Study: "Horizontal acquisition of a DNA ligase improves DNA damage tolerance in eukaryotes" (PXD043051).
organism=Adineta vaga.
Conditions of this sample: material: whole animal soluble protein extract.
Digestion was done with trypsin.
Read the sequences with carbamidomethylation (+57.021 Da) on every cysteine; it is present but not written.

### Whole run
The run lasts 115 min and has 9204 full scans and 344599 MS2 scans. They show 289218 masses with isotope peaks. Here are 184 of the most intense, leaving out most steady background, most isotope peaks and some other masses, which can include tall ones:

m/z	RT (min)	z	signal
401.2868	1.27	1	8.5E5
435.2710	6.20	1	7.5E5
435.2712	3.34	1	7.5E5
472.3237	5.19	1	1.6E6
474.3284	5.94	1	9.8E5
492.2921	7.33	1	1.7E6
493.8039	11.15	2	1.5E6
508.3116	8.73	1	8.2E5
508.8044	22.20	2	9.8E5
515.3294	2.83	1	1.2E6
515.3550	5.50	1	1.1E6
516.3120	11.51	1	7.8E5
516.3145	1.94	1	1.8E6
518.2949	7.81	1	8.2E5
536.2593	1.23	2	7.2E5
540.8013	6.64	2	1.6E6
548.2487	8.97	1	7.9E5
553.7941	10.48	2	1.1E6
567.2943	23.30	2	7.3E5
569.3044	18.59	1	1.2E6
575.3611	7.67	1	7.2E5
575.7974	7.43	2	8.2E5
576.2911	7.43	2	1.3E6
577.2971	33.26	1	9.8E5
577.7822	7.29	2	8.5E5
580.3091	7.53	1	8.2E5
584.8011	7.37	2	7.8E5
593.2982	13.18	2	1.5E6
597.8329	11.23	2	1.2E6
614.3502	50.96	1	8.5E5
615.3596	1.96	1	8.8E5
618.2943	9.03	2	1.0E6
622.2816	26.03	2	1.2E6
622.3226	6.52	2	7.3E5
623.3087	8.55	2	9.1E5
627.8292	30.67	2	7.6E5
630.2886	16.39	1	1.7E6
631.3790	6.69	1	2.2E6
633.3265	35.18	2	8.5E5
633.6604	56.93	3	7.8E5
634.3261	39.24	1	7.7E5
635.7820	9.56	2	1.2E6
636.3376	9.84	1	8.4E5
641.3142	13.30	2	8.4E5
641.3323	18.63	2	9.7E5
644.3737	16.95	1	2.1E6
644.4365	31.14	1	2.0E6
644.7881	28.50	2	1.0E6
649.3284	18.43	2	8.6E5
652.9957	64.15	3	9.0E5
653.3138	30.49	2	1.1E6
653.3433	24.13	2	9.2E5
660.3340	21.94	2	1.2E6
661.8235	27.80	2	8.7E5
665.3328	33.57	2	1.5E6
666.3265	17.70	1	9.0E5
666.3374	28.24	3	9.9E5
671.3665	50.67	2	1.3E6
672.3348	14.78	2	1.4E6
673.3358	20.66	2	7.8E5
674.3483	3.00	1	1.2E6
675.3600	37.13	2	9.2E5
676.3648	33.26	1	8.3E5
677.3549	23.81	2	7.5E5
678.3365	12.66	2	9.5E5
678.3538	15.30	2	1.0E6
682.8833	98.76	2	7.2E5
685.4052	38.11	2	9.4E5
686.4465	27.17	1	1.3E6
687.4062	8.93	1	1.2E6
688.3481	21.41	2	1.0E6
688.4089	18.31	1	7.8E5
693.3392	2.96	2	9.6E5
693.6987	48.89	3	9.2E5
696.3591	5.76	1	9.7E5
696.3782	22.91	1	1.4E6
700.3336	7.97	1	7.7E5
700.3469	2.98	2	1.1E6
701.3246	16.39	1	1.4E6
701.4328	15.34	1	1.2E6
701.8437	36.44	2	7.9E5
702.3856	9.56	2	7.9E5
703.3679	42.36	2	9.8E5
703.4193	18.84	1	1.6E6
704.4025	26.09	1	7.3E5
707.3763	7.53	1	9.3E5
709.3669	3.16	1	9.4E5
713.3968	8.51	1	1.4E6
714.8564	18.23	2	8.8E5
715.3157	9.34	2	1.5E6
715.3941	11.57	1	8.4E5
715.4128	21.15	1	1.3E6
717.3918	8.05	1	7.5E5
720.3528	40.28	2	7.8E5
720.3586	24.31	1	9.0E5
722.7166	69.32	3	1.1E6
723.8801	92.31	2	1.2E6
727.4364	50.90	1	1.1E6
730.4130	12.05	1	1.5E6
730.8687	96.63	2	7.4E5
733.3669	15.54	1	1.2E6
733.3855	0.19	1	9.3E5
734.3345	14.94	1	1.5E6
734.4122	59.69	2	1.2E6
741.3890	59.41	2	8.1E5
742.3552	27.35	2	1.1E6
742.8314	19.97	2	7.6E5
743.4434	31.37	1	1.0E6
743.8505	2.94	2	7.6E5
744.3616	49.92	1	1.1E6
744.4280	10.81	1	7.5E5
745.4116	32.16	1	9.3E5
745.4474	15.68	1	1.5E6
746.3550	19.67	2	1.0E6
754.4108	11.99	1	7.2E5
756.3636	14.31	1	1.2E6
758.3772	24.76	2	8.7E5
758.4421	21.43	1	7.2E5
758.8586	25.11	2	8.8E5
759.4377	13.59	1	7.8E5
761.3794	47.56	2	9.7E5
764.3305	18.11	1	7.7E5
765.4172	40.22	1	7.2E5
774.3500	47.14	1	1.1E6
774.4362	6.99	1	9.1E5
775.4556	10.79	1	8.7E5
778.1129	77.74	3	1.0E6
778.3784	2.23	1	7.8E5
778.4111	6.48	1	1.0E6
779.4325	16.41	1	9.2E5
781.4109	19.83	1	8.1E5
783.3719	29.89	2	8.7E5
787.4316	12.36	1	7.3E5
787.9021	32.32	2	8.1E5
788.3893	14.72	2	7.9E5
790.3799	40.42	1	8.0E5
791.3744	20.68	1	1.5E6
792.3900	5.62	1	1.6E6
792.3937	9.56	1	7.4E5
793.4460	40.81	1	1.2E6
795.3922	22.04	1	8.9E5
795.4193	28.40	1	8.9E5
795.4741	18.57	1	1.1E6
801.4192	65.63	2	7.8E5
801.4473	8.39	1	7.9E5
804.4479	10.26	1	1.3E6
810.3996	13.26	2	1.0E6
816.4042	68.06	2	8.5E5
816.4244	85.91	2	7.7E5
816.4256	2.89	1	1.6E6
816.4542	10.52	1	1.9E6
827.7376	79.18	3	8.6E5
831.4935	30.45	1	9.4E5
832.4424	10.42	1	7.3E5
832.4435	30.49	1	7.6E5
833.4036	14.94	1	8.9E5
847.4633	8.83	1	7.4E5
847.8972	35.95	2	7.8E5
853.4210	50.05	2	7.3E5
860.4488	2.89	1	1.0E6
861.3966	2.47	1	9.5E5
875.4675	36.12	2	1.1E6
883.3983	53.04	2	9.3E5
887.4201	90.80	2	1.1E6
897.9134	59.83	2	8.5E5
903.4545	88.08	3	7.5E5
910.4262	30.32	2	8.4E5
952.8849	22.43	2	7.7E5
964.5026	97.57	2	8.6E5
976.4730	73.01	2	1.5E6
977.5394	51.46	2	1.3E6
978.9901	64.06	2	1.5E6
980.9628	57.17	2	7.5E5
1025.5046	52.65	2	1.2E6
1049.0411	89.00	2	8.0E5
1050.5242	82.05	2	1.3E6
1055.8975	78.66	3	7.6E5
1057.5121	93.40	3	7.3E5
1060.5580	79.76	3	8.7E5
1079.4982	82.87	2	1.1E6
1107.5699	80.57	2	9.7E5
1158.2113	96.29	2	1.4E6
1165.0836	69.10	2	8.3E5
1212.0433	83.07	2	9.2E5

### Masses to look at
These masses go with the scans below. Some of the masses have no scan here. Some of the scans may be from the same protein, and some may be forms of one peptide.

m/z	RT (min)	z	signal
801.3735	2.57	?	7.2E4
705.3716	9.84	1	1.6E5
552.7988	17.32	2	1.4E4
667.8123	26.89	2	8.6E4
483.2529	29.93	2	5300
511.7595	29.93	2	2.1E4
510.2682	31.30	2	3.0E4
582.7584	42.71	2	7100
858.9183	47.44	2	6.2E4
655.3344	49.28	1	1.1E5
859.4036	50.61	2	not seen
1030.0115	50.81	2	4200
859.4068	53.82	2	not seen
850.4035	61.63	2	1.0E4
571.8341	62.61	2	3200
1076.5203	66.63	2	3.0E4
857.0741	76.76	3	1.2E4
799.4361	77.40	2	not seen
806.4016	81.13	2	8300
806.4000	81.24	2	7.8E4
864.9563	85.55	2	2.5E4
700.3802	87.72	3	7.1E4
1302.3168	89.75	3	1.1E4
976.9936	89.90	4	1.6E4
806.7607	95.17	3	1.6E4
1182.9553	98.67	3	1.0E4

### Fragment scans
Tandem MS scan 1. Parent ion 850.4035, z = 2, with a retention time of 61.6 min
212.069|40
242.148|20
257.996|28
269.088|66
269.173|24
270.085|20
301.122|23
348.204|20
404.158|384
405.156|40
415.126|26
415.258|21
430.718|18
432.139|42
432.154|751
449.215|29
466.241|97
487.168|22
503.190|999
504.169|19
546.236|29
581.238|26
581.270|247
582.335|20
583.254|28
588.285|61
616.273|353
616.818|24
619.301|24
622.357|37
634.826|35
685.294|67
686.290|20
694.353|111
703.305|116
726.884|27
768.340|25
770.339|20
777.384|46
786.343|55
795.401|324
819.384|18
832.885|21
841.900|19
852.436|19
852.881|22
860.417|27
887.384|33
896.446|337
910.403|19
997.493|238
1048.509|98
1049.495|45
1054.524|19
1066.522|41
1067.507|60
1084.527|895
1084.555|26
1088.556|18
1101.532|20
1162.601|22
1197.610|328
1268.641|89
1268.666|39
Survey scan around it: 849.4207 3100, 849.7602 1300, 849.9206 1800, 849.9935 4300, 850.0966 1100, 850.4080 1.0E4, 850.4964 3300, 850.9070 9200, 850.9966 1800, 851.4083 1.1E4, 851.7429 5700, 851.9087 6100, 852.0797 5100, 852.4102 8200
Candidates, best first:
#1 N(-nh3)NGYAISTTTIDQYR (35%)
#2 NN(-nh3)GYAISTTTIDQYR (35%)
Localization is not certain.
Source protein: 2-oxoisovalerate dehydrogenase subunit alpha (EDS130_LOCUS27464, A0A814ZCA3, Adineta ricciae), if the peptide is right
Fragments explained for the leading candidate: 503.19 [b5] | 1084.53 [y9] | 432.15 [b4] | 404.16 [a4] | 616.27 [b6] | 896.45 [y7] | 1197.61 [y10] | 795.40 [y6] | 581.27 [y4] | 997.49 [y8] | 703.31 [b7] | 694.35 [y5] | 466.24 [y3] | 1268.64 [y11] | 685.29 [b7-H2O] | 269.09 [b3] | 1067.51 [y9-NH3] | 786.34 [b8-H2O] | 777.38 [y6-H2O] | 1066.52 [y9-H2O] | 212.07 [b2] | 634.83 [y11^2+] | 887.38 [b9-H2O] | 449.22 [y3-NH3] | 415.13 [b4-NH3] | 1101.53 [b11-H2O]

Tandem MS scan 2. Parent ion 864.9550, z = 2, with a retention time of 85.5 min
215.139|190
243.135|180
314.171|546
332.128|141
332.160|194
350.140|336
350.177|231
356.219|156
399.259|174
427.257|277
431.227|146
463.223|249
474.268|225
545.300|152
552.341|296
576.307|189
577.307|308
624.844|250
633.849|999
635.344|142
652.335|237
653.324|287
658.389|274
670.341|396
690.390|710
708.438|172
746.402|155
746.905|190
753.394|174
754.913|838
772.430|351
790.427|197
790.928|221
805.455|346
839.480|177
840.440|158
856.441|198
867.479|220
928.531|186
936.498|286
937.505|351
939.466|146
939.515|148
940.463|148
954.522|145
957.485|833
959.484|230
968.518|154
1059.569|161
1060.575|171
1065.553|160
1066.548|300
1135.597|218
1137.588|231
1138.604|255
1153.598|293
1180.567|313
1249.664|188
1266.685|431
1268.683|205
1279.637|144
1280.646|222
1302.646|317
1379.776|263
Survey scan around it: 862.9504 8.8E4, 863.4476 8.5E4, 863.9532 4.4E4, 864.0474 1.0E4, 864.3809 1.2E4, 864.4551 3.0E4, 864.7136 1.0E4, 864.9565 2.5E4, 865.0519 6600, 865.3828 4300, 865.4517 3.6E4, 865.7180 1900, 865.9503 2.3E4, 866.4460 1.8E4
Candidates, best first:
#1 ELALNEMRPVLIEAM (99%)
Source protein: a variant or close relative of 2-oxoisovalerate dehydrogenase subunit alpha (EDS130_LOCUS27464, A0A814ZCA3, Adineta ricciae)
Peaks accounted for: 633.85 [b11^2+] | 754.91 [b13^2+] | 957.49 [b8] | 690.39 [b12^2+] | 314.17 [b3] | 1266.69 [b11] | 670.34 [b6] | 772.43 [y7] | 350.14 [y3] | 1302.65 [y11] | 577.31 [b10^2+] | 552.34 [internal PVLIE] | 1153.60 [b10] | 427.26 [b4] | 1379.78 [b12] | 624.84 [b11-H2O^2+] | 463.22 [y4] | 652.34 [b6-H2O] | 790.93 [b14^2+ M+1] | 1135.60 [b10-H2O] | 856.44 [prec-NH3^2+] | 790.43 [b14^2+] | 215.14 [a2] | 746.91 [b13-NH3^2+ M+1] | 576.31 [y5] | 1249.66 [b11-NH3] | 928.53 [y8] | 243.14 [b2] | 399.26 [a4] | 1060.58 [y9 M+1] | 1059.57 [y9] | 356.22 [internal LIE] | 746.40 [b13-NH3^2+] | 940.46 [b8-NH3] | 939.47 [b8-H2O] | 332.13 [y3-H2O]

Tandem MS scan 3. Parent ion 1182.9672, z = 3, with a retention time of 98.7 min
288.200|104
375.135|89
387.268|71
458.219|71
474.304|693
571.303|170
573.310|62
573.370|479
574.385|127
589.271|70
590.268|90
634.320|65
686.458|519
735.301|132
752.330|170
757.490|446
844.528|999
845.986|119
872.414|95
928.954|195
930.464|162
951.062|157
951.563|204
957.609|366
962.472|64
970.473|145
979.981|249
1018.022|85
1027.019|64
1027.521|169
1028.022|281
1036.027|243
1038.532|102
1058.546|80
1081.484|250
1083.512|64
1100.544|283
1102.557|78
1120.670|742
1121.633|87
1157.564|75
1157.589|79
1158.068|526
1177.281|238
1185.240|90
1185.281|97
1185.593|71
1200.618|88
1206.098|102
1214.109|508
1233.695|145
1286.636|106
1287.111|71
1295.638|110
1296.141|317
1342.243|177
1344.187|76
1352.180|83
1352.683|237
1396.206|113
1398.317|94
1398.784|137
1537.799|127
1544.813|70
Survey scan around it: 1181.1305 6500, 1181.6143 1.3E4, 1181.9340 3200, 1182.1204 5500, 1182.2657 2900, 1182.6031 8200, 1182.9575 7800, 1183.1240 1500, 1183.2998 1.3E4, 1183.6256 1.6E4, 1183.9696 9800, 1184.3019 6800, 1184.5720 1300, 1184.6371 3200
Candidates, best first:
#1 TLMNEYLTDPKPDQPILVDNIYLSALISVIR as its M+2 isotope (35%)
#2 TLMNEYLTDPKPDQPILVDN(deam)IYLSALISVIR as its M+1 isotope (35%)
Either deamidation, or the instrument picked a heavier isotope.
Source protein: Uncharacterized protein (BJG266_LOCUS10721, A0A813ZVC2, Adineta steineri), if the peptide is right
Fragments explained for the leading candidate: 474.30 [y4] | 1081.48 [b9] | 928.95 [b16^2+] | 752.33 [b6] | 735.30 [b6-NH3] | 288.20 [y2] | 1206.10 [b21^2+] | 872.41 [b15^2+] | 1344.19 [b23^2+] | 387.27 [y3] | 589.27 [b5]

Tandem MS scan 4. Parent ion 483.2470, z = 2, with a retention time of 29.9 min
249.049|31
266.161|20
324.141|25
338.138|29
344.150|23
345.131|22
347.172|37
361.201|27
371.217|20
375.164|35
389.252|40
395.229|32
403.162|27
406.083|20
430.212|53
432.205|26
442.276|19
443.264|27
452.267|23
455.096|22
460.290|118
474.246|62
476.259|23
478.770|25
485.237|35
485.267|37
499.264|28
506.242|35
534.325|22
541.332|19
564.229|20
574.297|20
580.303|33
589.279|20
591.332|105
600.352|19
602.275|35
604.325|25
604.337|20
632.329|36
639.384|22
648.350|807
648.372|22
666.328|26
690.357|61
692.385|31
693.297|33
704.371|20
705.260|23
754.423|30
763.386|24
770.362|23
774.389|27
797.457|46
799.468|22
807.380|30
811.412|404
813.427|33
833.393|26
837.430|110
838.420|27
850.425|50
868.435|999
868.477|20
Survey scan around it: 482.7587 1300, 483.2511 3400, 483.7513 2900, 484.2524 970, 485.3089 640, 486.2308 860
Candidates, best first:
#1 PGYGMATIR (99%)
Source protein: 2-oxoisovalerate dehydrogenase subunit alpha (EDS130_LOCUS27464, A0A814ZCA3, Adineta ricciae)
Peaks accounted for: 868.44 [y8] | 648.35 [y6] | 811.41 [y7] | 460.29 [y4] | 591.33 [y5] | 474.25 [prec-H2O^2+] | 850.43 [y8-H2O] | 389.25 [y3] | 347.17 [a4] | 375.16 [b4] | 443.26 [y4-NH3] | 574.30 [y5-NH3] | 442.28 [y4-H2O]

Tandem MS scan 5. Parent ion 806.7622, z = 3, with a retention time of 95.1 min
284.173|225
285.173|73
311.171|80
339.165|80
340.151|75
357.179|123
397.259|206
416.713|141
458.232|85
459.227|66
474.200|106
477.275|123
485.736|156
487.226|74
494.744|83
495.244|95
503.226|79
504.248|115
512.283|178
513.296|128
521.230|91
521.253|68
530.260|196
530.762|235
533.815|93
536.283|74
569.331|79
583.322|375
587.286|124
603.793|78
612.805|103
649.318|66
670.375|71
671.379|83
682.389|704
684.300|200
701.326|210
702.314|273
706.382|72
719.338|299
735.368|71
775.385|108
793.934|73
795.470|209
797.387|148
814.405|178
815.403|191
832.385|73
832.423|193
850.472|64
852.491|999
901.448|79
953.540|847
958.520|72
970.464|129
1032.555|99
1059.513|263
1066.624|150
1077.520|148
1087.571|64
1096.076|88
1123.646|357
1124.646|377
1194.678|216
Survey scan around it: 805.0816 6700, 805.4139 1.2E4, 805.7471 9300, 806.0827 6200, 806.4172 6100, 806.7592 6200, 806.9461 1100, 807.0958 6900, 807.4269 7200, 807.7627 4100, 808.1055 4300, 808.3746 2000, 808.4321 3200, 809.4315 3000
Candidates, best first: no reliable match

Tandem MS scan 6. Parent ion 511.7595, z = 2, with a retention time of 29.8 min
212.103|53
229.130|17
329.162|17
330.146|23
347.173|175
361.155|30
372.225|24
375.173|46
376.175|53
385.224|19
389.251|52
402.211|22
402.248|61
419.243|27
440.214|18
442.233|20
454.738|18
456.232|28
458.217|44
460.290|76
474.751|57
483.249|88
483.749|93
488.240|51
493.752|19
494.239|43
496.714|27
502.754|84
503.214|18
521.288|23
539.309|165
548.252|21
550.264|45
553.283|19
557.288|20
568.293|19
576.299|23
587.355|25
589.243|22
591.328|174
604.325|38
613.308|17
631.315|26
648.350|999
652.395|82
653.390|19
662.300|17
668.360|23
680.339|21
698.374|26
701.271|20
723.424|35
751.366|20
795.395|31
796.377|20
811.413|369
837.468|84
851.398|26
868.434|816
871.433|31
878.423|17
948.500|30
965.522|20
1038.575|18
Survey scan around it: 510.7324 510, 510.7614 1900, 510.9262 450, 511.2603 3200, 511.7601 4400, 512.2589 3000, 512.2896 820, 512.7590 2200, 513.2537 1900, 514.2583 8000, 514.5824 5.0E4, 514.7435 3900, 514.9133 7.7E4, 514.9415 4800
Compared with scan 4, the neutral mass is about 57.02 Da heavier. The two peak together, so the shorter may have broken off the longer in the ion source. Recurring here: scan 4's y3, y4, y5, y6, y7 and y8.
Candidates, best first:
#1 GPGYGMATIR (99%)
Source protein: 2-oxoisovalerate dehydrogenase subunit alpha (EDS130_LOCUS27464, A0A814ZCA3, Adineta ricciae)
Peaks accounted for: 648.35 [y6] | 868.43 [y8] | 811.41 [y7] | 347.17 [a4] | 591.33 [y5] | 483.75 [y9^2+ M+1] | 483.25 [y9^2+] | 502.75 [prec-H2O^2+] | 460.29 [y4] | 212.10 [b3] | 389.25 [y3] | 375.17 [b4] | 361.16 [internal GMAT] | 851.40 [y8-NH3] | 631.32 [y6-NH3] | 372.23 [y3-NH3]

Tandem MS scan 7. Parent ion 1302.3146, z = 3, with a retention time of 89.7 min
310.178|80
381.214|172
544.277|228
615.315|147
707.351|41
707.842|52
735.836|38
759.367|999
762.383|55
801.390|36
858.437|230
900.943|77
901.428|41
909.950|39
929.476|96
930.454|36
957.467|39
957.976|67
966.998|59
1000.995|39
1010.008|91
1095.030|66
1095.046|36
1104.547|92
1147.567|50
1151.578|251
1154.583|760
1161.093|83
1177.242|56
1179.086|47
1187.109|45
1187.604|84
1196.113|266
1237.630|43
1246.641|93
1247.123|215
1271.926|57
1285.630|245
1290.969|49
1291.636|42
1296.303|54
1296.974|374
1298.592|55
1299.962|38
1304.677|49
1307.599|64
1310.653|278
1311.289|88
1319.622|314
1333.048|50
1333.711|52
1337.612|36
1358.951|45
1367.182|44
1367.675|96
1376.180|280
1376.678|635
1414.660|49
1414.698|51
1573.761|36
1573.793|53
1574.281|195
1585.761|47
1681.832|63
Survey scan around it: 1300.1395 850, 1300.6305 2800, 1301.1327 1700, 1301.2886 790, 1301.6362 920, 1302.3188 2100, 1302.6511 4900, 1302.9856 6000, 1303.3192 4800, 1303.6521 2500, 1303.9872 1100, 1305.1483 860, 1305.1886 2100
Candidates, best first:
#1 GVQMPVHYGSTNLSFVTISSTLATQMPQAVGSAYAYK (90%)
Source protein: 2-oxoisovalerate dehydrogenase subunit alpha (EDS130_LOCUS27464, A0A814ZCA3, Adineta ricciae)
Peaks accounted for: 759.37 [y7] | 1154.58 [y11] | 1376.68 [b26^2+ M+1] | 1376.18 [b26^2+] | 1310.65 [b25^2+] | 1196.11 [b23^2+] | 1151.58 [b22-H2O^2+] | 1285.63 [y12] | 858.44 [y8] | 544.28 [y4] | 381.21 [y3] | 615.32 [y5] | 929.48 [y9] | 1367.68 [b26-NH3^2+] | 1246.64 [b24^2+] | 1010.01 [b19^2+] | 1187.60 [b23-NH3^2+] | 310.18 [y2] | 900.94 [b17-H2O^2+] | 957.98 [b18-NH3^2+] | 1681.83 [y16-NH3] | 1296.30 [prec-H2O^3+] | 1573.79 [b30^2+] | 1585.76 [y15] | 1187.11 [b23-H2O^2+] | 1367.18 [b26-H2O^2+] | 1237.63 [b24-H2O^2+] | 707.35 [y13^2+] | 901.43 [b17-NH3^2+] | 909.95 [b17^2+] | 1001.00 [b19-H2O^2+] | 1095.05 [b21-H2O^2+]

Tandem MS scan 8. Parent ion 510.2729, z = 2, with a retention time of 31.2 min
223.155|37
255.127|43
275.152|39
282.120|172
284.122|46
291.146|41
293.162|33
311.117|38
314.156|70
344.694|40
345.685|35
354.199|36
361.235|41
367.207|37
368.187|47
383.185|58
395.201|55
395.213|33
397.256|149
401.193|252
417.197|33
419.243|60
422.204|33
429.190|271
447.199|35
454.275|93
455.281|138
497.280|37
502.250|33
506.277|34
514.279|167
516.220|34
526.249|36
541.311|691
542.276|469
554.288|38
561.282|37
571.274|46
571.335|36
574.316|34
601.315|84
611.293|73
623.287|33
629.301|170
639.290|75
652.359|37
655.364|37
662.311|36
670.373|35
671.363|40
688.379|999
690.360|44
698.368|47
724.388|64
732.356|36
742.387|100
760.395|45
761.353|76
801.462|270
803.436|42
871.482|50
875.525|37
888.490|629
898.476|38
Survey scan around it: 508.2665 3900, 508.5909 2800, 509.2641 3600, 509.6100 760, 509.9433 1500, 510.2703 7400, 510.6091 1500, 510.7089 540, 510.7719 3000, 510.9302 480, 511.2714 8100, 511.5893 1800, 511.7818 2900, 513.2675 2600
Candidates, best first:
#1 MSIFSGHIK (99%)
Source protein: 2-oxoisovalerate dehydrogenase subunit alpha (EDS130_LOCUS27464, A0A814ZCA3, Adineta ricciae)
Peaks accounted for: 688.38 [y6] | 541.31 [y5] | 888.49 [y8] | 429.19 [internal FSGH] | 801.46 [y7] | 282.12 [internal SGH] | 397.26 [y3] | 454.28 [y4] | 314.16 [b3-H2O] | 395.20 [internal SGHI] | 344.69 [y6^2+] | 670.37 [y6-H2O] | 623.29 [b6]

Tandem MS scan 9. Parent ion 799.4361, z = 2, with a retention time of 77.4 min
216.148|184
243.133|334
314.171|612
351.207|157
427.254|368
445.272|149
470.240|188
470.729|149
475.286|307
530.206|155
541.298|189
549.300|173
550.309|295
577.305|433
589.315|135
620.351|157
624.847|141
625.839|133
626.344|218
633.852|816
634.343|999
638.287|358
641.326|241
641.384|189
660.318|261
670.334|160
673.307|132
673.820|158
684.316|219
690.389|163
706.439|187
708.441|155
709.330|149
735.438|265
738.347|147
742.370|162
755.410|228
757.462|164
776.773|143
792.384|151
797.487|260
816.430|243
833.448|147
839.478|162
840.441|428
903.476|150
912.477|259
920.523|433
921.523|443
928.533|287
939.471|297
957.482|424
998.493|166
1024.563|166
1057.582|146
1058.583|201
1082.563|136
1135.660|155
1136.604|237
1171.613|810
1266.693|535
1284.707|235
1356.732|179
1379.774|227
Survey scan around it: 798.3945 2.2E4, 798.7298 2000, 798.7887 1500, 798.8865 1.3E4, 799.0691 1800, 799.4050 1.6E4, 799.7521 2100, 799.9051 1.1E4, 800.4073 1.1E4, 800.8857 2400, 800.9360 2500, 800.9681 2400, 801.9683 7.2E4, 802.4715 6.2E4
Against scan 2, this peptide measures about 131.04 Da lighter. The peaks in common include scan 2's b4, b6, b8, b10^2+, b11, b11^2+, b12 and b12^2+. Shifted by that mass: scan 2's y5 to 445.27 (y4 here), y7 to 641.38 (y6 here), y8 to 797.49 (y7 here), y9 to 928.53 (y8 here), y11 to 1171.61 (y10 here).
Candidates, best first:
#1 ELALNEMRPVLIEA (99%)
Source protein: a variant or close relative of 2-oxoisovalerate dehydrogenase subunit alpha (EDS130_LOCUS27464, A0A814ZCA3, Adineta ricciae)
Peaks accounted for: 634.34 [y11-NH3^2+] | 633.85 [b11^2+] | 1171.61 [y10] | 314.17 [b3] | 1266.69 [b11] | 577.31 [b10^2+] | 957.48 [b8] | 427.25 [b4] | 243.13 [b2] | 939.47 [b8-H2O] | 928.53 [y8] | 797.49 [y7] | 1284.71 [y11] | 1379.77 [b12] | 541.30 [b5] | 641.38 [y6] | 470.24 [b8-H2O^2+] | 690.39 [b12^2+] | 670.33 [b6] | 445.27 [y4] | 470.73 [b8-NH3^2+] | 1057.58 [y9] | 624.85 [b11-H2O^2+]

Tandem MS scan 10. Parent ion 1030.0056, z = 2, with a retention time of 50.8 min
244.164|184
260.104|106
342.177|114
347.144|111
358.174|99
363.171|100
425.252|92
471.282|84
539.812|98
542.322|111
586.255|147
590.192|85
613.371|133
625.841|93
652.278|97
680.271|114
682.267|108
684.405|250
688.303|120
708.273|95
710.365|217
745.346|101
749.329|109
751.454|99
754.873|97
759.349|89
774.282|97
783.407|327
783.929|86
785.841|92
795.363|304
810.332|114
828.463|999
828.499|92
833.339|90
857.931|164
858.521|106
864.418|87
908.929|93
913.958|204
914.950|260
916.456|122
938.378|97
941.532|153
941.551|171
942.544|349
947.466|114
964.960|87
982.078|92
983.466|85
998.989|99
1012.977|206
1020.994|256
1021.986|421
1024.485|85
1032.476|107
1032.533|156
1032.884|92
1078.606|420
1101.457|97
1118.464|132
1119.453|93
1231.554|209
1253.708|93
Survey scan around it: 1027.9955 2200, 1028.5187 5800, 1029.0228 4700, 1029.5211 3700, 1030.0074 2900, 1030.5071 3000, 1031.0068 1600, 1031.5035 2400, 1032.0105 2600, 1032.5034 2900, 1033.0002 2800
Candidates, best first:
#1 MTNFGEEATHIGSAAALNPK (99%)
Source protein: 2-oxoisovalerate dehydrogenase subunit alpha (EDS130_LOCUS27464, A0A814ZCA3, Adineta ricciae)
Peaks accounted for: 828.46 [y9] | 1078.61 [y11] | 783.41 [y16^2+] | 1020.99 [prec-H2O^2+] | 684.41 [y7] | 1231.55 [b11] | 913.96 [y18^2+] | 244.16 [y2] | 941.53 [y10] | 613.37 [y6] | 1118.46 [b10] | 688.30 [b13^2+] | 680.27 [b6] | 347.14 [b3] | 542.32 [y5] | 363.17 [internal TNF] | 539.81 [y11^2+] | 652.28 [a6] | 1101.46 [b10-NH3] | 625.84 [y13^2+] | 785.84 [b16-H2O^2+] | 759.35 [b15^2+] | 471.28 [y10^2+]

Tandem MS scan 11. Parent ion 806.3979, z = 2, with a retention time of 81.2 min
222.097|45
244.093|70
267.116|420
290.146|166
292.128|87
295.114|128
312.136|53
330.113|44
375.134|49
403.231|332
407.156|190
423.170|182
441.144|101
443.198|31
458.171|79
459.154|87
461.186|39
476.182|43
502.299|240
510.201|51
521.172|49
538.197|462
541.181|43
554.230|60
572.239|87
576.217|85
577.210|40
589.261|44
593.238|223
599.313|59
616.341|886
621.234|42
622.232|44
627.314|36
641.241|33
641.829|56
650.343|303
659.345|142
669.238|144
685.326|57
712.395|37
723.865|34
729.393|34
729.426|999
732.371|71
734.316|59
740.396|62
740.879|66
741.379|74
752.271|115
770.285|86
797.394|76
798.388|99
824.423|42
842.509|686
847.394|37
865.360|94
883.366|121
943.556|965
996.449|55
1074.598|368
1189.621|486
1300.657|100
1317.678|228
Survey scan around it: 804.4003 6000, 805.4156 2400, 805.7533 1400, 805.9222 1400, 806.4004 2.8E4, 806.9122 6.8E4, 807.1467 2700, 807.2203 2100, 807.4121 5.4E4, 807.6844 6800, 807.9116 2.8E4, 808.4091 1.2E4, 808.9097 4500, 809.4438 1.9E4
Candidates, best first:
#1 MYQDMTLLNVLDR (99%)
Source protein: a variant or close relative of 2-oxoisovalerate dehydrogenase subunit alpha (EDS130_LOCUS27464, A0A814ZCA3, Adineta ricciae)
Peaks accounted for: 729.43 [y6] | 943.56 [y8] | 616.34 [y5] | 842.51 [y7] | 1189.62 [y10] | 538.20 [b4] | 267.12 [a2] | 1074.60 [y9] | 403.23 [y3] | 650.34 [y11-H2O^2+] | 502.30 [y4] | 1317.68 [y11] | 407.16 [internal YQD] | 423.17 [b3] | 290.15 [y2] | 669.24 [b5] | 659.35 [y11^2+] | 295.11 [b2] | 883.37 [b7] | 752.27 [b6-H2O] | 1300.66 [y11-NH3] | 865.36 [b7-H2O] | 292.13 [internal YQ] | 770.29 [b6] | 797.39 [prec-H2O^2+] | 741.38 [y12^2+ M+1] | 732.37 [y12-NH3^2+] | 244.09 [internal QD] | 740.88 [y12^2+] | 599.31 [y5-NH3] | 996.45 [b8] | 510.20 [a4] | 521.17 [b4-NH3] | 375.13 [internal QDM] | 476.18 [internal QDMT] | 712.40 [y6-NH3] | 641.24 [a5]

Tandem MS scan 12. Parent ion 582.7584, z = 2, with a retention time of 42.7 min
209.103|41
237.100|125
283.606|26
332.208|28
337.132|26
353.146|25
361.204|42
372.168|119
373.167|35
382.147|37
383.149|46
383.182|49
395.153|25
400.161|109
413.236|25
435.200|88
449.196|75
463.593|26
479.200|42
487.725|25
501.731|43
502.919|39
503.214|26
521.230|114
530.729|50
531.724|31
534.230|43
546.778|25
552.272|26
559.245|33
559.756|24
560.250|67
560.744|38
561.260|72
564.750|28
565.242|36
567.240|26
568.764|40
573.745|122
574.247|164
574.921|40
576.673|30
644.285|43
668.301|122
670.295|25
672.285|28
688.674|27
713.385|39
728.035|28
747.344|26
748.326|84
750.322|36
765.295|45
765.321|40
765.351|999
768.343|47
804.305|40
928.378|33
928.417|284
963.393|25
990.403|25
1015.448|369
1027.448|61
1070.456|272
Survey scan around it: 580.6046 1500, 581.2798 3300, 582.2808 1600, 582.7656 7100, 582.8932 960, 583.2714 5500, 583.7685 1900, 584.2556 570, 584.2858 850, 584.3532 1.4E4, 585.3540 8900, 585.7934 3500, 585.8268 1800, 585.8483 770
Candidates, best first: no confident match

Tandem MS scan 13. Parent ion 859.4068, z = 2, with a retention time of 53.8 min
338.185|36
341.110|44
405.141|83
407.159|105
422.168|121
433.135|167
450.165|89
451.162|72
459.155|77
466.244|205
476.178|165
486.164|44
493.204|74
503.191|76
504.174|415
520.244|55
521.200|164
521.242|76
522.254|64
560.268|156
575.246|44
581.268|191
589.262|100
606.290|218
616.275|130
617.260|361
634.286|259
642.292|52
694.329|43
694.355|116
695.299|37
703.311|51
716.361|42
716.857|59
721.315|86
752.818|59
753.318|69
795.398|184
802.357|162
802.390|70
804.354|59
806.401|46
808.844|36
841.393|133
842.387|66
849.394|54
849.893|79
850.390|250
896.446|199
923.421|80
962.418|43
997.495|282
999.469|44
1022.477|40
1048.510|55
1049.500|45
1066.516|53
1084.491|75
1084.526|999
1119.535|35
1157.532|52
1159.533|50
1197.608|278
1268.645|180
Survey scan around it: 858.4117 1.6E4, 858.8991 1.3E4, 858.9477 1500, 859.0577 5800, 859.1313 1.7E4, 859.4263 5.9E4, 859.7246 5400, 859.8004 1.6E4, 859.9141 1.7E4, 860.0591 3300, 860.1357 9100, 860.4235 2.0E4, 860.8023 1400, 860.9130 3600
Candidates, best first:
#1 NN(deam)GYAISTTTIDQYR (95%)
Source protein: 2-oxoisovalerate dehydrogenase subunit alpha (EDS130_LOCUS27464, A0A814ZCA3, Adineta ricciae)
Peaks accounted for: 1084.53 [y9] | 504.17 [b5-NH3] | 617.26 [b6-NH3] | 997.50 [y8] | 1197.61 [y10] | 634.29 [b6] | 850.39 [prec-H2O^2+] | 606.29 [a6] | 466.24 [y3] | 896.45 [y7] | 581.27 [y4] | 795.40 [y6] | 1268.65 [y11] | 433.14 [b4-NH3] | 521.20 [b5] | 616.28 [b6-H2O] | 422.17 [a4] | 694.36 [y5] | 407.16 [internal DQY] | 450.17 [b4] | 721.32 [b7] | 923.42 [b9] | 503.19 [b5-H2O] | 493.20 [a5] | 802.39 [y14^2+] | 804.35 [b8-H2O] | 716.86 [y12^2+ M+1] | 520.24 [internal IDQY] | 1066.52 [y9-H2O] | 703.31 [b7-H2O] | 716.36 [y12^2+] | 338.19 [y2] | 1119.54 [b11-H2O]

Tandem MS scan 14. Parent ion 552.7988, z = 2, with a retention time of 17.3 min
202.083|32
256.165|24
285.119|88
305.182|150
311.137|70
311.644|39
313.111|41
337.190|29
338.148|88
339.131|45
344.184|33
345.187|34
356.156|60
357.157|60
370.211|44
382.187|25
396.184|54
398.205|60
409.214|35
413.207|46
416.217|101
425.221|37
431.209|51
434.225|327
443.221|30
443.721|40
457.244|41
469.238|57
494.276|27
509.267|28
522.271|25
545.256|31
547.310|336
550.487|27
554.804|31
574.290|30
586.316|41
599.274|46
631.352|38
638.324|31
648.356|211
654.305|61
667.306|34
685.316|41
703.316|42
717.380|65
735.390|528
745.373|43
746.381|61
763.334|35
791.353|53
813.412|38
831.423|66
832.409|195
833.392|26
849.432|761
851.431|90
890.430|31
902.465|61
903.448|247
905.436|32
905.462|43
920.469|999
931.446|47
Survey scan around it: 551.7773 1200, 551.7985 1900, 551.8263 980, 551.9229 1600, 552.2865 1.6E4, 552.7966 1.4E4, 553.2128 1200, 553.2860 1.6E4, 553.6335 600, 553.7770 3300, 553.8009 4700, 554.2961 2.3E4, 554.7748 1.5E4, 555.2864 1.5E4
Candidates, best first:
#1 ALANSTLESAK (99%)
Source protein: Gfo/Idh/MocA-like oxidoreductase N-terminal domain-containing protein (EDS130_LOCUS20280, A0A814PIR4, Adineta ricciae)
Peaks accounted for: 920.47 [y9] | 849.43 [y8] | 735.39 [y7] | 547.31 [y5] | 434.23 [y4] | 903.45 [y9-NH3] | 648.36 [y6] | 832.41 [y8-NH3] | 305.18 [y3] | 416.22 [y4-H2O] | 831.42 [y8-H2O] | 717.38 [y7-H2O] | 902.47 [y9-H2O] | 370.21 [b4] | 457.24 [b5] | 425.22 [y8^2+] | 344.18 [internal TLE] | 202.08 [internal NS] | 256.17 [b3]

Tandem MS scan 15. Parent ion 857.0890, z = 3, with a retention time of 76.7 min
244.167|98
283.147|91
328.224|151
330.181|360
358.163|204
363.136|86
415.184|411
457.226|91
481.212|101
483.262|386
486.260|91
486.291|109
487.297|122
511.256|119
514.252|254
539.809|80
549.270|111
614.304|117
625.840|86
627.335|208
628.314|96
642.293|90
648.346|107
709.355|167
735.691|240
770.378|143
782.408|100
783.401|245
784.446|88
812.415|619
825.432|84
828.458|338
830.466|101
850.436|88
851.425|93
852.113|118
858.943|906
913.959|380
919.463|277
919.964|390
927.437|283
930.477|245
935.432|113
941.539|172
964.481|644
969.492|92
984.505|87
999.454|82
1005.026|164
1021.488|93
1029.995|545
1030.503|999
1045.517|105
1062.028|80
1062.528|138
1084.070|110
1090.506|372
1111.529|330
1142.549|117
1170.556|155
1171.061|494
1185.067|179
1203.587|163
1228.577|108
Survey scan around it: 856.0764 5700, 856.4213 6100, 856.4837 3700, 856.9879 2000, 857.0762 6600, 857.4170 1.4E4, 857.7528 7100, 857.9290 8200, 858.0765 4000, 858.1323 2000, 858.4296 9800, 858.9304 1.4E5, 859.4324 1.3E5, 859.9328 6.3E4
Against scan 10, the neutral mass is about 510.25 Da heavier. The peaks in common include that scan's y2, y9, y10, y11^2+, y13^2+, y16^2+ and y18^2+.
Candidates, best first:
#1 ISFYMTNFGEEATHIGSAAALNPK (99%)
Source protein: 2-oxoisovalerate dehydrogenase subunit alpha (EDS130_LOCUS27464, A0A814ZCA3, Adineta ricciae)
Peaks accounted for: 1030.50 [y20^2+ M+1] | 964.48 [y19^2+] | 1030.00 [y20^2+] | 483.26 [a4] | 913.96 [y18^2+] | 330.18 [b3-H2O] | 828.46 [y9] | 1111.53 [y21^2+] | 783.40 [y16^2+] | 1185.07 [y22^2+] | 941.54 [y10] | 511.26 [b4] | 614.30 [a5] | 1228.58 [y23^2+] | 244.17 [y2] | 851.43 [prec-NH3^3+] | 1021.49 [y20-NH3^2+] | 642.29 [b5] | 625.84 [y13^2+] | 539.81 [y11^2+]

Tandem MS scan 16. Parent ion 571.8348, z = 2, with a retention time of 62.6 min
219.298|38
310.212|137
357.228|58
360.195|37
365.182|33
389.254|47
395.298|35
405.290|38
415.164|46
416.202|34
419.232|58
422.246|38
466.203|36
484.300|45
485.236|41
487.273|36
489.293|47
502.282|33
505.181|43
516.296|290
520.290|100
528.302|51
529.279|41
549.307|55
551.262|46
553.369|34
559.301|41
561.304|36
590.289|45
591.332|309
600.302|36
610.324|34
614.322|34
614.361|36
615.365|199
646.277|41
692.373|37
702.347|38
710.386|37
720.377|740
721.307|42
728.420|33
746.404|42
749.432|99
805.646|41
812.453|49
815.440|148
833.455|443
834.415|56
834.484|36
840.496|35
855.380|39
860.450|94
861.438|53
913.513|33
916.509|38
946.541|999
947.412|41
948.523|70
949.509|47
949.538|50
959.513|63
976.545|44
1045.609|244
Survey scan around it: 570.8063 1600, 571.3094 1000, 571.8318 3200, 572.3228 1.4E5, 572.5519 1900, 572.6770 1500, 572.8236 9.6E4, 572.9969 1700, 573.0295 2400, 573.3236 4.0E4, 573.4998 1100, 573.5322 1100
Candidates, best first:
#1 PVLIEAMTLR (99%)
Source protein: 2-oxoisovalerate dehydrogenase subunit alpha (EDS130_LOCUS27464, A0A814ZCA3, Adineta ricciae)
Peaks accounted for: 946.54 [y8] | 720.38 [y6] | 833.46 [y7] | 591.33 [y5] | 1045.61 [y9] | 815.44 [y7-H2O] | 310.21 [b3] | 520.29 [y4] | 389.25 [y3] | 405.29 [b4-H2O] | 502.28 [y4-H2O]

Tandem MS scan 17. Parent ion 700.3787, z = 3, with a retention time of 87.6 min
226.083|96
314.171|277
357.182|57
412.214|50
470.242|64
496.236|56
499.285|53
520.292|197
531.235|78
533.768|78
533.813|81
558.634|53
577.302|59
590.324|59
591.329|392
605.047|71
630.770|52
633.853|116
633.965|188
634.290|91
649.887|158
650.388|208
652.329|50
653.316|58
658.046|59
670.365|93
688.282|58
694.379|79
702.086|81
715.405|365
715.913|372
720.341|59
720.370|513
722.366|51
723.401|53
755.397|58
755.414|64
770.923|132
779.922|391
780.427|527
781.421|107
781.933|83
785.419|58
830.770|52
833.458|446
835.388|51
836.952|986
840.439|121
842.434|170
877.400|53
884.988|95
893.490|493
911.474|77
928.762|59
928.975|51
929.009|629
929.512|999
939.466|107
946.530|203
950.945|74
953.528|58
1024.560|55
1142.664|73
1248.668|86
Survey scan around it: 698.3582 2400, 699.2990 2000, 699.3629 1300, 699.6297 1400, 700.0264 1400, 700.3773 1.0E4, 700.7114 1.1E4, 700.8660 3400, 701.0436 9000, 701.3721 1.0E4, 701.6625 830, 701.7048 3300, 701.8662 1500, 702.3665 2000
Relative to scan 2, this peptide measures about 370.22 Da heavier. The peaks in common include that scan's b3, b10^2+ and b11^2+. Moved by the same mass: that scan's y3 to 720.37 (y6 here), y4 to 833.46 (y7 here), y5 to 946.53 (y8 here), y7 to 1142.66 (y10 here).
Candidates, best first:
#1 ELALNEMRPVLIEAMTLR (90%)
Source protein: a variant or close relative of 2-oxoisovalerate dehydrogenase subunit alpha (EDS130_LOCUS27464, A0A814ZCA3, Adineta ricciae)
Peaks accounted for: 929.51 [y8-NH3] | 836.95 [y14^2+] | 929.01 [y16^2+] | 780.43 [y13^2+ M+1] | 720.37 [y6] | 893.49 [y15^2+] | 833.46 [y7] | 591.33 [y5] | 779.92 [y13^2+] | 715.91 [y12^2+ M+1] | 715.41 [y12^2+] | 314.17 [b3] | 650.39 [y11^2+ M+1] | 946.53 [y8] | 520.29 [y4] | 649.89 [y11^2+] | 770.92 [y13-H2O^2+] | 633.85 [b11^2+] | 939.47 [b8-H2O] | 781.42 [b14-H2O^2+] | 884.99 [y15-NH3^2+] | 1248.67 [b11-H2O] | 694.38 [prec-H2O^3+] | 531.24 [internal NEMR] | 1142.66 [y10] | 470.24 [b8-H2O^2+] | 577.30 [b10^2+] | 653.32 [b6-NH3] | 652.33 [b6-H2O]

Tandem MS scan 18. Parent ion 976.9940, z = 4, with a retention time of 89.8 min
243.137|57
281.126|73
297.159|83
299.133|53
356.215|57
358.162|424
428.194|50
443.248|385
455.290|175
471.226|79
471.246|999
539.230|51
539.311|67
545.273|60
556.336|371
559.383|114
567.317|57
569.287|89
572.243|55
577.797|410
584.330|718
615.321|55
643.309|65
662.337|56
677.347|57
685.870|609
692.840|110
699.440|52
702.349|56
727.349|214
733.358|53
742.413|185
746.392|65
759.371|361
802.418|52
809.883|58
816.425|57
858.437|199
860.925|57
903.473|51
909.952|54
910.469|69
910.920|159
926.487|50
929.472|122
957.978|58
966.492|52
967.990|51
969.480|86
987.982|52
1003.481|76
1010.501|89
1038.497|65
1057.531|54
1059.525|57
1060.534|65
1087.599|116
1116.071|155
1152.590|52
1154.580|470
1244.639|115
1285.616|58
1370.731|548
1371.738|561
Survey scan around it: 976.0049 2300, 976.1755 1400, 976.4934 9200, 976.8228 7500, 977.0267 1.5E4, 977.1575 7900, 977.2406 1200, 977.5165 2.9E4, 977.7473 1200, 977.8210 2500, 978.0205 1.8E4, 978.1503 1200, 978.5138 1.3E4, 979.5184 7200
Same neutral mass as scan 7, in a different charge state and at about the same time. Shared peaks include that scan's b17^2+, y5, y7, y8, y9, y11 and y12.
Candidates, best first:
#1 GVQMPVHYGSTNLSFVTISSTLATQMPQAVGSAYAYK (90%)
Source protein: 2-oxoisovalerate dehydrogenase subunit alpha (EDS130_LOCUS27464, A0A814ZCA3, Adineta ricciae)
Peaks accounted for: 1154.58 [y11] | 577.80 [y11^2+] | 759.37 [y7] | 727.35 [b14-H2O^2+] | 858.44 [y8] | 929.47 [y9] | 692.84 [b13^2+] | 569.29 [y11-NH3^2+] | 969.48 [b9] | 297.16 [internal PQA] | 643.31 [y12^2+] | 1038.50 [b10-H2O] | 957.98 [b18-NH3^2+] | 809.88 [b15^2+] | 1285.62 [y12] | 702.35 [y6] | 615.32 [y5] | 909.95 [b17^2+] | 1057.53 [y10] | 966.49 [b18^2+] | 428.19 [internal MPQA]

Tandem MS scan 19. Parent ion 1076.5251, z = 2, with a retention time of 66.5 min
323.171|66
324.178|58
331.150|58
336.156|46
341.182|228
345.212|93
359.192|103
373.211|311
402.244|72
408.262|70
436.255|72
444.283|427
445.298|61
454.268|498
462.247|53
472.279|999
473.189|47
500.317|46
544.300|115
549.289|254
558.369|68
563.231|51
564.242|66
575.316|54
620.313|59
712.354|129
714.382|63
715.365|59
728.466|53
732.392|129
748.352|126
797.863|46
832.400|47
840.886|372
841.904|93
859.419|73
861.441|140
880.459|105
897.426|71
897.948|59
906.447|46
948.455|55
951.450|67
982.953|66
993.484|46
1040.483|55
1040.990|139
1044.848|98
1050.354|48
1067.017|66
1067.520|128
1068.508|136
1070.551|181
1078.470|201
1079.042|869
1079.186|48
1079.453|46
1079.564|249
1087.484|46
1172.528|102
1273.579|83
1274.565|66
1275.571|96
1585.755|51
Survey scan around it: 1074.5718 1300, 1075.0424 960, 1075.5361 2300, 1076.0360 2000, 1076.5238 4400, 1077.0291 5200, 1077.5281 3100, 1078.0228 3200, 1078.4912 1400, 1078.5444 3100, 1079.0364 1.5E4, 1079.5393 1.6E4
Candidates, best first:
#1 VASTIPYFTSNCVYSSIDK (99%)
Source protein: Uncharacterized protein (BJG266_LOCUS10721, A0A813ZVC2, Adineta steineri)
Peaks accounted for: 472.28 [b5] | 454.27 [b5-H2O] | 444.28 [a5] | 840.89 [y14^2+] | 373.21 [internal ASTI] | 549.29 [y5] | 341.18 [b4-H2O] | 861.44 [b8-H2O] | 712.35 [y6] | 732.39 [b7] | 359.19 [b4] | 1172.53 [y10] | 1273.58 [y11] | 897.43 [y15^2+] | 982.95 [y17-NH3^2+] | 714.38 [b7-H2O] | 1585.76 [b14-H2O] | 336.16 [internal FTS]

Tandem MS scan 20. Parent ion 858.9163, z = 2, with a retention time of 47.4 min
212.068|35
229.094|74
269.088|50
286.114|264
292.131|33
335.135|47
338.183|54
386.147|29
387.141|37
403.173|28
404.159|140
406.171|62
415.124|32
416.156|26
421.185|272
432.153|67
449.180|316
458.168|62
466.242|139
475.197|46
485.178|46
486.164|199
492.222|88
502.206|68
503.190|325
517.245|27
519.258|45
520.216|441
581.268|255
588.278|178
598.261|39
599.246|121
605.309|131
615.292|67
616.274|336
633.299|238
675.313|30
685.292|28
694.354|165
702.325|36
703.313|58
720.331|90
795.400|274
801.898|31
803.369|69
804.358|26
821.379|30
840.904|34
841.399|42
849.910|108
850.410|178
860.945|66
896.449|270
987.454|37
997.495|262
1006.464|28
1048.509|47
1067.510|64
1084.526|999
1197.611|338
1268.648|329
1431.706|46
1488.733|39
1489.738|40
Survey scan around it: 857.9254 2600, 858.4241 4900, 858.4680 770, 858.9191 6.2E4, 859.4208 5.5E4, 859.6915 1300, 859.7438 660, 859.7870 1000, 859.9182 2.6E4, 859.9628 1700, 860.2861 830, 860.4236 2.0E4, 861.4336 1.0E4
Relative to scan 13, the neutral mass is about 0.98 Da lighter. Recurring here: scan 13's y4, y5, y6, y7, y8, y9, y10 and y11. Shifted by that mass, divided by the ion's charge: that scan's b4 to 449.18, b5 to 520.22, b6 to 633.30, b7 to 720.33, y14^2+ to 801.90.
Candidates, best first:
#1 NNGYAISTTTIDQYR (99%)
Source protein: 2-oxoisovalerate dehydrogenase subunit alpha (EDS130_LOCUS27464, A0A814ZCA3, Adineta ricciae)
Peaks accounted for: 1084.53 [y9] | 520.22 [b5] | 1197.61 [y10] | 616.27 [b6-NH3] | 1268.65 [y11] | 503.19 [b5-NH3] | 449.18 [b4] | 795.40 [y6] | 421.19 [a4] | 896.45 [y7] | 286.11 [b3] | 997.50 [y8] | 581.27 [y4] | 633.30 [b6] | 850.41 [prec-H2O^2+ M+1] | 694.35 [y5] | 466.24 [y3] | 849.91 [prec-H2O^2+] | 720.33 [b7] | 492.22 [a5] | 229.09 [b2] | 803.37 [b8-H2O] | 502.21 [b5-H2O] | 615.29 [b6-H2O] | 432.15 [b4-NH3] | 1067.51 [y9-NH3] | 406.17 [internal NGYA] | 338.18 [y2] | 269.09 [b3-NH3] | 335.14 [internal NGY] | 1431.71 [y12] | 1489.74 [y13 M+1] | 1488.73 [y13] | 702.33 [b7-H2O] | 212.07 [b2-NH3] | 292.13 [internal QY] | 801.90 [y14^2+] | 821.38 [b8] | 804.36 [b8-NH3]

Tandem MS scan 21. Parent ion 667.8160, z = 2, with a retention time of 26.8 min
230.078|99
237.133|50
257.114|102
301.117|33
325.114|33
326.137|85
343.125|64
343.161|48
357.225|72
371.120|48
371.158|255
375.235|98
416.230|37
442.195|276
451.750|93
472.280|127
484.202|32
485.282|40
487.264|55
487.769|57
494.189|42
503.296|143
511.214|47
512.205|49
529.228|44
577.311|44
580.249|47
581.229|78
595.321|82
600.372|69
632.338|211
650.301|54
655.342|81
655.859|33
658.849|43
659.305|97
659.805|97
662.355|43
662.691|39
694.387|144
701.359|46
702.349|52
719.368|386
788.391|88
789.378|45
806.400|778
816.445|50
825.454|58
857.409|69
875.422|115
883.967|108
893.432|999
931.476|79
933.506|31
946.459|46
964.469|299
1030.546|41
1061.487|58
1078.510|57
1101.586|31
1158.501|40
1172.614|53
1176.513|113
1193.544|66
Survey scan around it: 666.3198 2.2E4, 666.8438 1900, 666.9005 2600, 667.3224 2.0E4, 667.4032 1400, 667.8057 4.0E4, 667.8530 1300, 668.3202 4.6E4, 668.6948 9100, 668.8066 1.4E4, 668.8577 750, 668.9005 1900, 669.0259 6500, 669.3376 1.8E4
Candidates, best first:
#1 (ac)-VDNASSSEQTVR (99%)
Source protein: cAMP-dependent protein kinase regulatory subunit (BJG266_LOCUS23540, A0A814M668, Adineta steineri)
Peaks accounted for: 893.43 [y8] | 806.40 [y7] | 719.37 [y6] | 964.47 [y9] | 442.20 [b4] | 371.16 [b3] | 632.34 [y5] | 503.30 [y4] | 875.42 [y8-H2O] | 1176.51 [y11-NH3] | 257.11 [b2] | 230.08 [internal DN] | 375.24 [y3] | 659.31 [prec-NH3^2+] | 659.81 [prec-NH3^2+ M+1] | 788.39 [y7-H2O] | 357.23 [y3-H2O] | 1193.54 [y11] | 1061.49 [y10-NH3] | 1078.51 [y10] | 702.35 [y6-NH3] | 512.21 [b5-NH3] | 343.16 [a3] | 511.21 [b5-H2O] | 701.36 [y6-H2O] | 946.46 [y9-H2O] | 789.38 [y7-NH3] | 529.23 [b5] | 485.28 [y4-H2O] | 301.12 [internal DNA]

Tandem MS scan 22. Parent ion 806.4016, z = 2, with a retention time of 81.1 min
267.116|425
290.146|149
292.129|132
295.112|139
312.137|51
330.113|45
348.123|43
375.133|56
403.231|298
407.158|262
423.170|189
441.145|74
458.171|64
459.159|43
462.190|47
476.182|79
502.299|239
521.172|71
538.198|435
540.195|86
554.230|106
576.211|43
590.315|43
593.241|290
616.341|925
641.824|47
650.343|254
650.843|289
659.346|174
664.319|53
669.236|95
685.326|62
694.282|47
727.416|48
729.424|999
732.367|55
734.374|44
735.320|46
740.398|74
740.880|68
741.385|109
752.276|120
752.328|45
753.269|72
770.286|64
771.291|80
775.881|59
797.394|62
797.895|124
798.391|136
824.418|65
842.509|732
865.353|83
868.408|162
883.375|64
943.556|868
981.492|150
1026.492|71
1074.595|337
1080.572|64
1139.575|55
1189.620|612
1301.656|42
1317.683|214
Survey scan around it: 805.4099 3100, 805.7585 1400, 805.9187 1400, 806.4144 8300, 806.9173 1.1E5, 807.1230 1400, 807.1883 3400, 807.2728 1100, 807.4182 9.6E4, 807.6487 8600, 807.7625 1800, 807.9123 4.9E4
Same precursor as scan 11 and at about the same time. The peaks in common include that scan's y6, y7, y8, y9, y10, y11, y11^2+ and y12^2+.
Candidates, best first:
#1 MYQDMTLLNVLDR (99%)
Source protein: a variant or close relative of 2-oxoisovalerate dehydrogenase subunit alpha (EDS130_LOCUS27464, A0A814ZCA3, Adineta ricciae)
Peaks accounted for: 729.42 [y6] | 616.34 [y5] | 943.56 [y8] | 842.51 [y7] | 1189.62 [y10] | 538.20 [b4] | 267.12 [a2] | 1074.60 [y9] | 403.23 [y3] | 650.84 [y11-H2O^2+ M+1] | 407.16 [internal YQD] | 650.34 [y11-H2O^2+] | 502.30 [y4] | 1317.68 [y11] | 423.17 [b3] | 659.35 [y11^2+] | 290.15 [y2] | 295.11 [b2] | 292.13 [internal YQ] | 752.28 [b6-H2O] | 741.39 [y12^2+ M+1] | 669.24 [b5] | 865.35 [b7-H2O] | 476.18 [internal QDMT] | 521.17 [b4-NH3] | 740.88 [y12^2+] | 770.29 [b6] | 883.38 [b7] | 797.39 [prec-H2O^2+] | 375.13 [internal QDM] | 732.37 [y12-NH3^2+] | 330.11 [internal DMT-H2O] | 348.12 [internal DMT]

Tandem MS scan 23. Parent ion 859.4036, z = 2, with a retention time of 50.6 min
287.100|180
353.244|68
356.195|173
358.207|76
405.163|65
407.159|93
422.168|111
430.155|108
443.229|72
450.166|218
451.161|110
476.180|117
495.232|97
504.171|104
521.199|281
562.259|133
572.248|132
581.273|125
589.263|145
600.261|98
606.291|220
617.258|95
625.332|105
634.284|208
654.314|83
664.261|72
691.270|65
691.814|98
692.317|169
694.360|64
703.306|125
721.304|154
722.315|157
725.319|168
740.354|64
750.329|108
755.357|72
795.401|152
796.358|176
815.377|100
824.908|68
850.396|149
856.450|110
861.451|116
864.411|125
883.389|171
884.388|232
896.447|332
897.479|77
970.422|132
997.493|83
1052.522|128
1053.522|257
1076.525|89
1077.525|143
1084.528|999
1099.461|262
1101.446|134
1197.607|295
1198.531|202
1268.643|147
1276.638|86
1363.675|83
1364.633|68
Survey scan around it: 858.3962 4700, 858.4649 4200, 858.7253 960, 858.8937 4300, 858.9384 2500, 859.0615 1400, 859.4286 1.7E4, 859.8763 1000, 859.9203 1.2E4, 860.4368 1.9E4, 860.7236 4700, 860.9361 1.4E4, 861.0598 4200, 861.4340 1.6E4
The same precursor as scan 13, but 3 min earlier. Shared peaks include that scan's y4, y5, y6, y7, y8, y9, y10 and y11.
Candidates, best first:
#1 NN(deam)GYAISTTTIDQYR (90%)
#2 N(deam)NGYAISTTTIDQYR (5%)
Localization is not certain.
Source protein: 2-oxoisovalerate dehydrogenase subunit alpha (EDS130_LOCUS27464, A0A814ZCA3, Adineta ricciae)
Fragments explained for the leading candidate: 1084.53 [y9] | 896.45 [y7] | 1197.61 [y10] | 521.20 [b5] | 606.29 [a6] | 450.17 [b4] | 634.28 [b6] | 287.10 [b3] | 721.30 [b7] | 795.40 [y6] | 850.40 [prec-H2O^2+] | 1268.64 [y11] | 581.27 [y4] | 703.31 [b7-H2O] | 422.17 [a4] | 504.17 [b5-NH3] | 617.26 [b6-NH3] | 407.16 [internal DQY] | 997.49 [y8] | 694.36 [y5]

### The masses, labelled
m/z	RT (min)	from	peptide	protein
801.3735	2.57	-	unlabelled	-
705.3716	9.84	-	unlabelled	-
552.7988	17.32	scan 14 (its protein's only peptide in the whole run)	ALANSTLESAK	Gfo/Idh/MocA-like oxidoreductase N-terminal domain-containing protein (A0A814PIR4) (rests on one peptide)
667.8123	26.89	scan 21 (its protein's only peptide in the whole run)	(ac)-VDNASSSEQTVR	cAMP-dependent protein kinase regulatory subunit (A0A814M668) (rests on one peptide)
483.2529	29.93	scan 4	PGYGMATIR	2-oxoisovalerate dehydrogenase subunit alpha (A0A814ZCA3)
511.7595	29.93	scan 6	GPGYGMATIR	2-oxoisovalerate dehydrogenase subunit alpha (A0A814ZCA3)
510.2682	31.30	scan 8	MSIFSGHIK	2-oxoisovalerate dehydrogenase subunit alpha (A0A814ZCA3)
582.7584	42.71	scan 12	unlabelled	-
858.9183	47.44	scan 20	NNGYAISTTTIDQYR	2-oxoisovalerate dehydrogenase subunit alpha (A0A814ZCA3)
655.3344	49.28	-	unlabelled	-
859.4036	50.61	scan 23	NN(deam)GYAISTTTIDQYR (site uncertain)	2-oxoisovalerate dehydrogenase subunit alpha (A0A814ZCA3)
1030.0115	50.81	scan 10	MTNFGEEATHIGSAAALNPK	2-oxoisovalerate dehydrogenase subunit alpha (A0A814ZCA3)
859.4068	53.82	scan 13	NN(deam)GYAISTTTIDQYR	2-oxoisovalerate dehydrogenase subunit alpha (A0A814ZCA3)
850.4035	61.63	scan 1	N(-nh3)NGYAISTTTIDQYR (only a guess)	2-oxoisovalerate dehydrogenase subunit alpha (A0A814ZCA3), if the peptide is right
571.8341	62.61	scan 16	PVLIEAMTLR	2-oxoisovalerate dehydrogenase subunit alpha (A0A814ZCA3)
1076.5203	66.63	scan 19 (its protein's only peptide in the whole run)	VASTIPYFTSNCVYSSIDK	Uncharacterized protein (A0A813ZVC2) (rests on one peptide)
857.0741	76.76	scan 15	ISFYMTNFGEEATHIGSAAALNPK	2-oxoisovalerate dehydrogenase subunit alpha (A0A814ZCA3)
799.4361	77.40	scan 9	ELALNEMRPVLIEA	a variant or close relative of 2-oxoisovalerate dehydrogenase subunit alpha (A0A814ZCA3)
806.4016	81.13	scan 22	MYQDMTLLNVLDR	a variant or close relative of 2-oxoisovalerate dehydrogenase subunit alpha (A0A814ZCA3)
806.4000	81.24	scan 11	MYQDMTLLNVLDR	a variant or close relative of 2-oxoisovalerate dehydrogenase subunit alpha (A0A814ZCA3)
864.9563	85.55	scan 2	ELALNEMRPVLIEAM	a variant or close relative of 2-oxoisovalerate dehydrogenase subunit alpha (A0A814ZCA3)
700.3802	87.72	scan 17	ELALNEMRPVLIEAMTLR	a variant or close relative of 2-oxoisovalerate dehydrogenase subunit alpha (A0A814ZCA3)
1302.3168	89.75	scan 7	GVQMPVHYGSTNLSFVTISSTLATQMPQAVGSAYAYK	2-oxoisovalerate dehydrogenase subunit alpha (A0A814ZCA3)
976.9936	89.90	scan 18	GVQMPVHYGSTNLSFVTISSTLATQMPQAVGSAYAYK	2-oxoisovalerate dehydrogenase subunit alpha (A0A814ZCA3)
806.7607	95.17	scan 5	unlabelled	-
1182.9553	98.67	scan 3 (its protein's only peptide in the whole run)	TLMNEYLTDPKPDQPILVDNIYLSALISVIR as its M+2 isotope (only a guess)	Uncharacterized protein (A0A813ZVC2), if the peptide is right (rests on one peptide)

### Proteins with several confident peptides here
- Scans 2, 4, 6, 7, 8, 9, 10, 11, 13, 15, 16, 17, 18, 20, 22 and 23: 12 peptides of 2-oxoisovalerate dehydrogenase subunit alpha (EDS130_LOCUS27464, A0A814ZCA3, Adineta ricciae) or of its close relatives. Scan 1 may belong here too.